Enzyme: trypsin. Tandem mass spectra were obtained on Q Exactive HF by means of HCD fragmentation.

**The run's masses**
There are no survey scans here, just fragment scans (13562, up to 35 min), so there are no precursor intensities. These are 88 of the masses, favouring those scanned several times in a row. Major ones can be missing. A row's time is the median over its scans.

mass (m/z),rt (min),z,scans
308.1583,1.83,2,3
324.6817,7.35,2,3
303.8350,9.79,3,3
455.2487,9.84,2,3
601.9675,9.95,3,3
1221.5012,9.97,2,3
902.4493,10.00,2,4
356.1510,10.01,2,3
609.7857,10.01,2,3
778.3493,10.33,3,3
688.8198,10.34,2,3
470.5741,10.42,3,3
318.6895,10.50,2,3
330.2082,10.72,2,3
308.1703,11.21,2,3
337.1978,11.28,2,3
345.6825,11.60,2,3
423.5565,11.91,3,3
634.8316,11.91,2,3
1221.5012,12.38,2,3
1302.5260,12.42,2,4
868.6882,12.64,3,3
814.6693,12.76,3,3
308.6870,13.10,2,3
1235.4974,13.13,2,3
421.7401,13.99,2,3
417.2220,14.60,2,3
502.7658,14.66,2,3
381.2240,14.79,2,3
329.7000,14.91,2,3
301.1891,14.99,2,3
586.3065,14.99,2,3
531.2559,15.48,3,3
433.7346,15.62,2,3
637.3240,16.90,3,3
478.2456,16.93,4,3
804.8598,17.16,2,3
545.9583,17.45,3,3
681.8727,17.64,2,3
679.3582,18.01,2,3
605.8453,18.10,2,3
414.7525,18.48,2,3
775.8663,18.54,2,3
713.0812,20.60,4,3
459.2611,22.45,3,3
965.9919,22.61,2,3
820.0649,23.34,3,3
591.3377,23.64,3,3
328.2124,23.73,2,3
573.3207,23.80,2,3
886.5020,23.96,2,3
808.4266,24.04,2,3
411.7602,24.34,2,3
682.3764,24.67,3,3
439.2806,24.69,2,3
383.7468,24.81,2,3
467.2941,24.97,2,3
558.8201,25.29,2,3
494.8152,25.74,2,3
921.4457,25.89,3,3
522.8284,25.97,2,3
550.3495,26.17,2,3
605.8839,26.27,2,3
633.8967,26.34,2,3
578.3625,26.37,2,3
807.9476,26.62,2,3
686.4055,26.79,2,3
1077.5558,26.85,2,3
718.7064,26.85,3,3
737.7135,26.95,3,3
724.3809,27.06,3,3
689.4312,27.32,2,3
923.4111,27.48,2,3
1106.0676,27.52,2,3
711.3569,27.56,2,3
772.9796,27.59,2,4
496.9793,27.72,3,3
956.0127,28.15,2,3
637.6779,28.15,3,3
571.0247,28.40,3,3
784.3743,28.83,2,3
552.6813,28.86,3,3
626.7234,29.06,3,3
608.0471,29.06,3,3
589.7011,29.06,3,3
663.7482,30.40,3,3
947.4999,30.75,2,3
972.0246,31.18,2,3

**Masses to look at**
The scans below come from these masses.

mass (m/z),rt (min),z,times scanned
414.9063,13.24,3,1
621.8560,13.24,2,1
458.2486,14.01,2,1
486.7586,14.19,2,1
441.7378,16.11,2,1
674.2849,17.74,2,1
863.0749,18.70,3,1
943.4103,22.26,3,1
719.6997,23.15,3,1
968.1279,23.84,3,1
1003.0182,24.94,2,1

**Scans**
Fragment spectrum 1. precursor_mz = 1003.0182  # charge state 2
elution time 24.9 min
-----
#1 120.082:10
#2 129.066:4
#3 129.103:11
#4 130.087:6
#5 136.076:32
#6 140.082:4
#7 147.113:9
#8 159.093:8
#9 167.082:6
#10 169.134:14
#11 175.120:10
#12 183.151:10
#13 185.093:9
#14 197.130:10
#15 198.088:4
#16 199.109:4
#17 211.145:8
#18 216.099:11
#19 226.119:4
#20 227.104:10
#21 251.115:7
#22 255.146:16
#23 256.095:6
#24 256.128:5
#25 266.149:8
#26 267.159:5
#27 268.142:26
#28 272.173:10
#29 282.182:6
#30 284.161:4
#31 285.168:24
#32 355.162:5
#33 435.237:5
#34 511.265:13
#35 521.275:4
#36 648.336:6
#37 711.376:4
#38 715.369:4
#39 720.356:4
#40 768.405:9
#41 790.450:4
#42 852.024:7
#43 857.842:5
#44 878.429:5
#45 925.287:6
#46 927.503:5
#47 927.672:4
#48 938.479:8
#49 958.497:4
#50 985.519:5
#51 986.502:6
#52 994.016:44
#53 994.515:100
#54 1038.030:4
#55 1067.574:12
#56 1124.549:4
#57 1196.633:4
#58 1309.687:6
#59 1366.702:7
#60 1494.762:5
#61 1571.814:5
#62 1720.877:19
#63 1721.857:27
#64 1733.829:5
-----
Ranking: {"QRPEQGLEWIGYIYPR": "99%"}
Annotation: 175.120 (y1), 272.173 (y2), 435.237 (y3), 711.376 (y5), 768.405 (y6), 1067.574 (y8), 1196.633 (y9), 1309.687 (y10), 1366.702 (y11), 1494.762 (y12), 1720.877 (y14), 285.168 (b2), 511.265 (b4), 938.479 (b8), 1124.549 (b9), 255.146 (y2-NH3), 267.159 (b2-H2O), 268.142 (b2-NH3), 720.356 (b12-H2O(2+)), 994.016 (precursor-H2O(2+)), 994.515 (precursor-NH3(2+)), 199.109 (internal PE-CO), 227.104 (internal PE), 355.162 (internal PEQ), 136.076 (imm Y), 159.093 (imm W)

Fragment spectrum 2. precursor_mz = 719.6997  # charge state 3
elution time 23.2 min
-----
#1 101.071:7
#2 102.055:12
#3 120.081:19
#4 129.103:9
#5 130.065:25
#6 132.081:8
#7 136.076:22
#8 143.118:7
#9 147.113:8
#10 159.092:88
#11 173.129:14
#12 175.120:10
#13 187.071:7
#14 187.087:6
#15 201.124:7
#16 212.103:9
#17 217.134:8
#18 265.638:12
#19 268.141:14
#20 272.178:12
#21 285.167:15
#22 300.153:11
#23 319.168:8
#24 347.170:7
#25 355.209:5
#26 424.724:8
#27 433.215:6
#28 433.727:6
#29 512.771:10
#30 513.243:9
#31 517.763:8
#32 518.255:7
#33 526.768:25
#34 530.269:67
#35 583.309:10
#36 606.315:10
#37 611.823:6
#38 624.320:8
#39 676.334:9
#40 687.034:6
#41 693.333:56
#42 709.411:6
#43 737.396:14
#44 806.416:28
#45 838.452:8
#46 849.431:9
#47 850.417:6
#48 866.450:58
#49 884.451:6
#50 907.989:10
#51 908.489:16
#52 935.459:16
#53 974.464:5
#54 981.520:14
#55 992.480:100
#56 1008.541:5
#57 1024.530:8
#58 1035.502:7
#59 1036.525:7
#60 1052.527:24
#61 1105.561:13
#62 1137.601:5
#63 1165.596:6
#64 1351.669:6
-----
Ranking: {"QRPGQGLEWIGEIYPSNGR": "75%"}
Annotation: 175.120 (y1), 433.215 (y4), 530.269 (y5), 265.638 (y5(2+)), 693.333 (y6), 347.170 (y6(2+)), 806.416 (y7), 935.459 (y8), 992.480 (y9), 1105.561 (y10), 285.167 (b2), 624.320 (b6), 866.450 (b8), 433.727 (b8(2+)), 1052.527 (b9), 526.768 (b9(2+)), 583.309 (b10(2+)), 611.823 (b11(2+)), 1351.669 (b12), 676.334 (b12(2+)), 513.243 (y5-NH3), 974.464 (y9-H2O), 268.141 (b2-NH3), 606.315 (b6-H2O), 849.431 (b8-NH3), 424.724 (b8-H2O(2+)), 1035.502 (b9-NH3), 517.763 (b9-H2O(2+)), 518.255 (b9-NH3(2+)), 101.071 (a1), 838.452 (a8), 1024.530 (a9), 187.071 (internal GE), 300.153 (internal GLE), 102.055 (imm E), 136.076 (imm Y), 159.092 (imm W)

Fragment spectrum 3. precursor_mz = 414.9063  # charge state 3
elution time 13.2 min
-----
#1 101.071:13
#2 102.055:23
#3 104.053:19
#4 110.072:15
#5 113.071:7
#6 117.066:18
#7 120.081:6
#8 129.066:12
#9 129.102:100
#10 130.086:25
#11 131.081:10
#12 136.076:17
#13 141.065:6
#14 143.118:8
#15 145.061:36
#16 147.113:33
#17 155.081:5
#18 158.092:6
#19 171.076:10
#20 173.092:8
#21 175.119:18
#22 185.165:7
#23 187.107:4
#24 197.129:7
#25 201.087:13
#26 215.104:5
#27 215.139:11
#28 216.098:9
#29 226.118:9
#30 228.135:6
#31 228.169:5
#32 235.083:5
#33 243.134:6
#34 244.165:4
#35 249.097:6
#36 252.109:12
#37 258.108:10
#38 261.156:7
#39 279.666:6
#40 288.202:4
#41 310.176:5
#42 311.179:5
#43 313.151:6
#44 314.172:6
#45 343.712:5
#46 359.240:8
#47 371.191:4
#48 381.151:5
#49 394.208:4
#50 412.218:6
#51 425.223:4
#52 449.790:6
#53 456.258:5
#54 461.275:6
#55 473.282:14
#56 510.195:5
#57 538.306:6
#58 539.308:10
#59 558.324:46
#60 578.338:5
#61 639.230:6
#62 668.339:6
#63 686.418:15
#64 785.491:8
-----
Ranking: {"SGAELVKPGASVK": "99%"}
Annotation: 147.113 (y1), 461.275 (y5), 558.324 (y6), 279.666 (y6(2+)), 686.418 (y7), 343.712 (y7(2+)), 785.491 (y8), 449.790 (y9(2+)), 578.338 (y12(2+)), 145.061 (b2), 216.098 (b3), 129.102 (y1-H2O), 130.086 (y1-NH3), 228.169 (y2-H2O), 117.066 (a2), 226.118 (internal PGA), 258.108 (internal GAE), 313.151 (internal PGAS), 314.172 (internal AEL), 371.191 (internal GAEL), 412.218 (internal PGASV), 102.055 (imm E)

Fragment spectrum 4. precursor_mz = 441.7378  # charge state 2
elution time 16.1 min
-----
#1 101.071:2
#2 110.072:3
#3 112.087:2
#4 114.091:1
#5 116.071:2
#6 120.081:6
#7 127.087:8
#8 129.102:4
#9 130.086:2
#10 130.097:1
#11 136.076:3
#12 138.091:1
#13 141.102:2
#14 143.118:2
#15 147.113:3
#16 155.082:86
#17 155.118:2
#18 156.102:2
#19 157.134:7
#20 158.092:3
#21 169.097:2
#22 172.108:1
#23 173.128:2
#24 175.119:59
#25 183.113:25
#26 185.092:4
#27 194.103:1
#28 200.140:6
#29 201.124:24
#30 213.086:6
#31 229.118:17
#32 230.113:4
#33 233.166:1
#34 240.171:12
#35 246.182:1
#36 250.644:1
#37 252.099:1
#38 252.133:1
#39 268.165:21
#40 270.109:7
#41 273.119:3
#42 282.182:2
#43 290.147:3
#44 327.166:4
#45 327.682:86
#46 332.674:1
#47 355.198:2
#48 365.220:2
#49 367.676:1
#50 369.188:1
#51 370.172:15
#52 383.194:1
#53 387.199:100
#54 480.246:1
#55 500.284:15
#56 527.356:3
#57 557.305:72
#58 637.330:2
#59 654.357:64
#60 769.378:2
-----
Ranking: {"LDPGIPDR": "99%"}
Annotation: 175.119 (y1), 290.147 (y2), 387.199 (y3), 500.284 (y4), 250.644 (y4(2+)), 557.305 (y5), 654.357 (y6), 327.682 (y6(2+)), 769.378 (y7), 229.118 (b2), 383.194 (b4), 158.092 (y1-NH3), 273.119 (y2-NH3), 369.188 (y3-H2O), 370.172 (y3-NH3), 637.330 (y6-NH3), 201.124 (a2), 355.198 (a4), 127.087 (internal PG-CO), 155.082 (internal PG), 185.092 (internal DP-CO), 213.086 (internal DP), 268.165 (internal PGI), 270.109 (internal DPG), 365.220 (internal PGIP), 480.246 (internal PGIPD), 112.087 (imm R-NH3)

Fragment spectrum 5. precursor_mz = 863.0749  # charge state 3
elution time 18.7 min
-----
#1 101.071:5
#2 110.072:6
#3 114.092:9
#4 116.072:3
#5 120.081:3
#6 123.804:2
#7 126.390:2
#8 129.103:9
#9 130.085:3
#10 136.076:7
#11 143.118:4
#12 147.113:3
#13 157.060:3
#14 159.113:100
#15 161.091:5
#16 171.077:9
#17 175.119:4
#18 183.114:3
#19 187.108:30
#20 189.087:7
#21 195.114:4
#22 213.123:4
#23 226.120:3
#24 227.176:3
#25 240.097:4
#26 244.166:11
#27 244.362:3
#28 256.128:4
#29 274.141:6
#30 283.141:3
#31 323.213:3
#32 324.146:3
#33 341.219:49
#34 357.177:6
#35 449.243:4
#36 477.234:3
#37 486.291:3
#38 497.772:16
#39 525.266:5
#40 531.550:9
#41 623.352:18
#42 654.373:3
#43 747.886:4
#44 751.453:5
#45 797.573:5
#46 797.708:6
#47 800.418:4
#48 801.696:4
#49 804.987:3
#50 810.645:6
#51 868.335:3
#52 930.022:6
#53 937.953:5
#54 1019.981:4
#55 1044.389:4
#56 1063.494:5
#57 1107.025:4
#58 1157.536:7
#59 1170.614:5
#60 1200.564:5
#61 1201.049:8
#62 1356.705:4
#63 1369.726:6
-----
Ranking: unidentified

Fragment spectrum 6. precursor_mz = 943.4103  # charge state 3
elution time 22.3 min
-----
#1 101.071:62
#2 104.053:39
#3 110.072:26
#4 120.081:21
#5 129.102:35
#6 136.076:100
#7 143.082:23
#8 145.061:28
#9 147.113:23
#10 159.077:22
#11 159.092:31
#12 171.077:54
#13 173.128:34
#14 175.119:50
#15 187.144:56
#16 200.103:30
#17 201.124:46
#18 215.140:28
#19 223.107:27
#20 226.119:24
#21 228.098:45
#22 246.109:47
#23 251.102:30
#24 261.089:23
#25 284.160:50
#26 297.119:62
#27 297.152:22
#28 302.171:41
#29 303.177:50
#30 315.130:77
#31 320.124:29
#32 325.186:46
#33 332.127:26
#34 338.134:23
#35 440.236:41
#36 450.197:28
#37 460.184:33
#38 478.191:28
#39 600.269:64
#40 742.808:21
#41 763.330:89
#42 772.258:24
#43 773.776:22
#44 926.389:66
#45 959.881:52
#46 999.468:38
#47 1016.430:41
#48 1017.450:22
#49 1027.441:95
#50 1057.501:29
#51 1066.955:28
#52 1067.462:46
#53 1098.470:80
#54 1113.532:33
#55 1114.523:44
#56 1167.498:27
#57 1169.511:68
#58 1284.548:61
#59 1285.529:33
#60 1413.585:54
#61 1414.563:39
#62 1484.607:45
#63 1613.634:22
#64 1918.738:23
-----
Ranking: {"SGTSYSLTISSMEAEDAATYYC[Carbamidomethyl]HQR": "99%"}
Annotation: 175.119 (y1), 303.177 (y2), 440.236 (y3), 600.269 (y4), 763.330 (y5), 926.389 (y6), 1027.441 (y7), 1098.470 (y8), 1169.511 (y9), 1284.548 (y10), 1413.585 (y11), 1484.607 (y12), 742.808 (y12(2+)), 1613.634 (y13), 1918.738 (y16), 959.881 (y16(2+)), 1016.430 (y17(2+)), 1066.955 (y18(2+)), 145.061 (b2), 246.109 (b3), 228.098 (b3-H2O), 315.130 (b4-H2O), 478.191 (b5-H2O), 143.082 (internal AA), 159.077 (internal GT), 173.128 (internal SL-CO), 187.144 (internal LT-CO), 201.124 (internal SL), 215.140 (internal LT), 223.107 (internal SY-CO), 251.102 (internal SY), 261.089 (internal ME), 284.160 (internal SLT-H2O), 302.171 (internal SLT), 320.124 (internal SYS-H2O), 332.127 (internal MEA), 338.134 (internal SYS), 101.071 (imm Q), 104.053 (imm M), 110.072 (imm H), 136.076 (imm Y), 1067.462 (y18(2+) M+1)

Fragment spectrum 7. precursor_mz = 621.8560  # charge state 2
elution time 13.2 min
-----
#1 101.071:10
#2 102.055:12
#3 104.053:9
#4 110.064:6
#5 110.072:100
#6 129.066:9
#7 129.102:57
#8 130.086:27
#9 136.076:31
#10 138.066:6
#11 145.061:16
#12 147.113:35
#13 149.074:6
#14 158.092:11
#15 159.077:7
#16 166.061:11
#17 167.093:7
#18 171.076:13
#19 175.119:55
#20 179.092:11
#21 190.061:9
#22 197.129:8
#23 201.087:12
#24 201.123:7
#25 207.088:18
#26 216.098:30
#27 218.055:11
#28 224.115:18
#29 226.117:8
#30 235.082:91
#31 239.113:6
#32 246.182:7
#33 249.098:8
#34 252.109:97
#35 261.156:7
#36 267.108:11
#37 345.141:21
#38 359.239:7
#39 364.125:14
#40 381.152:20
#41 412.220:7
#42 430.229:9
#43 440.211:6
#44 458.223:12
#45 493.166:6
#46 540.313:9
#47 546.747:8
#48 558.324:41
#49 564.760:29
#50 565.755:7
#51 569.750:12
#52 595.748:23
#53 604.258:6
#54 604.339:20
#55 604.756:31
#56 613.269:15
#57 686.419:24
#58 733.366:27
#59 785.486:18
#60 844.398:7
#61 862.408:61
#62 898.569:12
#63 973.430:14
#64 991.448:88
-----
The same neutral mass as scan 3, in a different charge state and at about the same time. The peaks in common include scan 3's b2, b3, y1, y6, y7 and y8.
Ranking: {"SGAELVKPGASVK": "99%"}
Annotation: 147.113 (y1), 246.182 (y2), 558.324 (y6), 686.419 (y7), 785.486 (y8), 898.569 (y9), 145.061 (b2), 216.098 (b3), 345.141 (b4), 458.223 (b5), 129.102 (y1-H2O), 130.086 (y1-NH3), 540.313 (y6-H2O), 440.211 (b5-H2O), 430.229 (a5), 102.055 (imm E)

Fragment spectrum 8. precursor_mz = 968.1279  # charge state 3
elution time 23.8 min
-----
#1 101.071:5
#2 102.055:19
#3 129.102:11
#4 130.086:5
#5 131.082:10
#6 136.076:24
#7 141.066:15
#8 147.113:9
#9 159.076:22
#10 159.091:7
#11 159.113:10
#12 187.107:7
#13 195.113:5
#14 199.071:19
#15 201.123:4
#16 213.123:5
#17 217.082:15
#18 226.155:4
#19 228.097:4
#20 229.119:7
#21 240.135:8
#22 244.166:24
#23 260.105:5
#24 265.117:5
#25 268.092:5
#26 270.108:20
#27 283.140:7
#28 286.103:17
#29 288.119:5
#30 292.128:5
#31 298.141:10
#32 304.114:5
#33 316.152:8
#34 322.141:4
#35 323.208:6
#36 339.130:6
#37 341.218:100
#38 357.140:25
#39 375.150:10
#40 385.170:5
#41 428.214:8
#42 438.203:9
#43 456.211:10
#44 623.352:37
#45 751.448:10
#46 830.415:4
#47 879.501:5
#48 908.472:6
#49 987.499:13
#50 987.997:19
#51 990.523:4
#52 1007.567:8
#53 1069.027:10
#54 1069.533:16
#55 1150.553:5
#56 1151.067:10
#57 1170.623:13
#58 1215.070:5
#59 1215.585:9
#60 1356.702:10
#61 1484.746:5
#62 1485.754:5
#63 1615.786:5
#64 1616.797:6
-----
Ranking: {"ASESVEYYGTSLMQWYQQKPGQPPK": "99%"}
Annotation: 147.113 (y1), 244.166 (y2), 341.218 (y3), 623.352 (y6), 751.448 (y7), 879.501 (y8), 1007.567 (y9), 1170.623 (y10), 1356.702 (y11), 1484.746 (y12), 1615.786 (y13), 908.472 (y15(2+)), 987.499 (y17(2+)), 1069.027 (y18(2+)), 1150.553 (y19(2+)), 1215.070 (y20(2+)), 159.076 (b2), 288.119 (b3), 375.150 (b4), 129.102 (y1-H2O), 130.086 (y1-NH3), 226.155 (y2-H2O), 323.208 (y3-H2O), 990.523 (y9-NH3), 141.066 (b2-H2O), 270.108 (b3-H2O), 357.140 (b4-H2O), 456.211 (b5-H2O), 131.082 (a2), 159.113 (internal SV-CO), 187.107 (internal SV), 195.113 (internal PP), 199.071 (internal SE-H2O), 201.123 (internal SL), 217.082 (internal SE), 229.119 (internal VE), 260.105 (internal MQ), 283.140 (internal PGQ), 286.103 (internal SES-H2O), 292.128 (internal YQ), 298.141 (internal ESV-H2O), 304.114 (internal SES), 316.152 (internal ESV), 322.141 (internal YGT), 101.071 (imm Q), 102.055 (imm E), 136.076 (imm Y), 159.091 (imm W), 987.997 (y17(2+) M+1), 1069.533 (y18(2+) M+1), 1485.754 (y12 M+1), 1616.797 (y13 M+1)

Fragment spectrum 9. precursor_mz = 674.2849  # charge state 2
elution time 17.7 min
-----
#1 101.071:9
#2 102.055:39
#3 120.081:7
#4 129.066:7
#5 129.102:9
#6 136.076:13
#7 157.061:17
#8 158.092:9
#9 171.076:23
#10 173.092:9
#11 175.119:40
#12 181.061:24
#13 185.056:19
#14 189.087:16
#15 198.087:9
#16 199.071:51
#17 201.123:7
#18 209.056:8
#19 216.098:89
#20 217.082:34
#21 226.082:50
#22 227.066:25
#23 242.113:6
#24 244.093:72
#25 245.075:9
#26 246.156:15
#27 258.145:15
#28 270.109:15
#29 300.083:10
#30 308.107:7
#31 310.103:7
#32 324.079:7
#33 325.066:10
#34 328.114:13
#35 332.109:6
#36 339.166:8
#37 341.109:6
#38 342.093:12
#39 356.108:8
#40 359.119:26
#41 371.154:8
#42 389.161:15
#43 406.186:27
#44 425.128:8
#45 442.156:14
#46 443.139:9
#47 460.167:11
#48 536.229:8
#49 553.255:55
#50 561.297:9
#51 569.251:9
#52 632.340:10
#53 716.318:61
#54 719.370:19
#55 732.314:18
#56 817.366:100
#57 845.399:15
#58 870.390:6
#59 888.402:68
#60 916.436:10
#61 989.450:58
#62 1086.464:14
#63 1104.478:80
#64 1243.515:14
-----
Ranking: {"NEDTATYFC[Carbamidomethyl]AR": "99%"}
Annotation: 175.119 (y1), 246.156 (y2), 406.186 (y3), 553.255 (y4), 716.318 (y5), 817.366 (y6), 888.402 (y7), 989.450 (y8), 1104.478 (y9), 244.093 (b2), 359.119 (b3), 460.167 (b4), 158.092 (y1-NH3), 389.161 (y3-NH3), 536.229 (y4-NH3), 870.390 (y7-H2O), 1086.464 (y9-H2O), 226.082 (b2-H2O), 227.066 (b2-NH3), 341.109 (b3-H2O), 342.093 (b3-NH3), 442.156 (b4-H2O), 443.139 (b4-NH3), 216.098 (a2), 173.092 (internal TA), 189.087 (internal DT-CO), 199.071 (internal DT-H2O), 217.082 (internal DT), 245.075 (internal ED), 308.107 (internal FC[Carbamidomethyl]), 102.055 (imm E), 120.081 (imm F), 136.076 (imm Y)

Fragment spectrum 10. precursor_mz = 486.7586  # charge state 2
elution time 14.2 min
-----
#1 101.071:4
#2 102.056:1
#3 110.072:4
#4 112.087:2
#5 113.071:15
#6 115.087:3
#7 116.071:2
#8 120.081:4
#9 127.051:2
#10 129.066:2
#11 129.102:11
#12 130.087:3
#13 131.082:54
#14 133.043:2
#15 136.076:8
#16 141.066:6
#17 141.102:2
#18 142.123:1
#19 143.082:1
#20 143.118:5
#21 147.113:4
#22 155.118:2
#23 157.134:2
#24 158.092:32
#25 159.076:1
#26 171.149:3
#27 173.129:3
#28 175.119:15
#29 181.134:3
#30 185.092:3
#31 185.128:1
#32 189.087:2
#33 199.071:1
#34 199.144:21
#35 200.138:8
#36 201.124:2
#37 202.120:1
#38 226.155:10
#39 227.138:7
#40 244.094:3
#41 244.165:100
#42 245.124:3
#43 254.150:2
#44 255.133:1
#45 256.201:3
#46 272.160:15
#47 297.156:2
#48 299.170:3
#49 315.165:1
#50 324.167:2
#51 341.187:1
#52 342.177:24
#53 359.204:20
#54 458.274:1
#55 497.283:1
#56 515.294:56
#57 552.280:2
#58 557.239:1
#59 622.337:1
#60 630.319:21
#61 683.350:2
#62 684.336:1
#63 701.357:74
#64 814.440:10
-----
Ranking: {"[Carbamidomethyl]-TLADGVPSR": "80%"}
Annotation: 175.119 (y1), 359.204 (y3), 458.274 (y4), 515.294 (y5), 630.319 (y6), 701.357 (y7), 814.440 (y8), 159.076 (b1), 272.160 (b2), 158.092 (y1-NH3), 245.124 (y2-NH3), 342.177 (y3-NH3), 497.283 (y5-H2O), 683.350 (y7-H2O), 684.336 (y7-NH3), 254.150 (b2-H2O), 131.082 (a1), 244.165 (a2), 157.134 (internal LA-CO), 185.092 (internal PS), 185.128 (internal LA), 244.094 (internal ADG), 112.087 (imm R-NH3)

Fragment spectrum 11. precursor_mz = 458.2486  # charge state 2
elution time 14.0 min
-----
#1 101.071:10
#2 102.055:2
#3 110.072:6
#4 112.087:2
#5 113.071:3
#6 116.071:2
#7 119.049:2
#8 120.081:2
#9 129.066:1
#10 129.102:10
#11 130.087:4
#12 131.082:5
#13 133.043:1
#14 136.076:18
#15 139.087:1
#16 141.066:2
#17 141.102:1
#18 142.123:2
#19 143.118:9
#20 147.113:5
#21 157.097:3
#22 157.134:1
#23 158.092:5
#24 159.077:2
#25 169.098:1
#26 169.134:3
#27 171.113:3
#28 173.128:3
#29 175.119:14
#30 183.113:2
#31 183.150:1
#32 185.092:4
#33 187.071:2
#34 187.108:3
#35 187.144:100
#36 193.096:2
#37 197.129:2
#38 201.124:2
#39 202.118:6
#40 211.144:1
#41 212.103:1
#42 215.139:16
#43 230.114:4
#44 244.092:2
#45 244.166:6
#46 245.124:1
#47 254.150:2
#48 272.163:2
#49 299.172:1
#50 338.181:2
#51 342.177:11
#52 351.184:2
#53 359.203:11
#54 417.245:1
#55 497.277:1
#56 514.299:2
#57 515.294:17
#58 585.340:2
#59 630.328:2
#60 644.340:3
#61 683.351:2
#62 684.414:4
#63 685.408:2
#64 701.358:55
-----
Ranking: {"TLADGVPSR": "95%"}
Annotation: 175.119 (y1), 359.203 (y3), 515.294 (y5), 701.358 (y7), 351.184 (y7(2+)), 215.139 (b2), 158.092 (y1-NH3), 245.124 (y2-NH3), 342.177 (y3-NH3), 683.351 (y7-H2O), 197.129 (b2-H2O), 187.144 (a2), 129.102 (internal GV-CO), 157.097 (internal GV), 159.077 (internal AD-CO), 185.092 (internal PS), 187.071 (internal AD), 244.092 (internal ADG), 254.150 (internal GVP), 112.087 (imm R-NH3)

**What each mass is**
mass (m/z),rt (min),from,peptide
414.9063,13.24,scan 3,SGAELVKPGASVK
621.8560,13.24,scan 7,SGAELVKPGASVK
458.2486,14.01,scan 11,TLADGVPSR
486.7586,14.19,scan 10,[Carbamidomethyl]-TLADGVPSR (uncertain)
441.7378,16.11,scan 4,LDPGIPDR
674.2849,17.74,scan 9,NEDTATYFC[Carbamidomethyl]AR
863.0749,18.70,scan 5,not assigned
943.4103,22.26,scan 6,SGTSYSLTISSMEAEDAATYYC[Carbamidomethyl]HQR
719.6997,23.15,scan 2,QRPGQGLEWIGEIYPSNGR (uncertain)
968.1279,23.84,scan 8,ASESVEYYGTSLMQWYQQKPGQPPK
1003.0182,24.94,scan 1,QRPEQGLEWIGYIYPR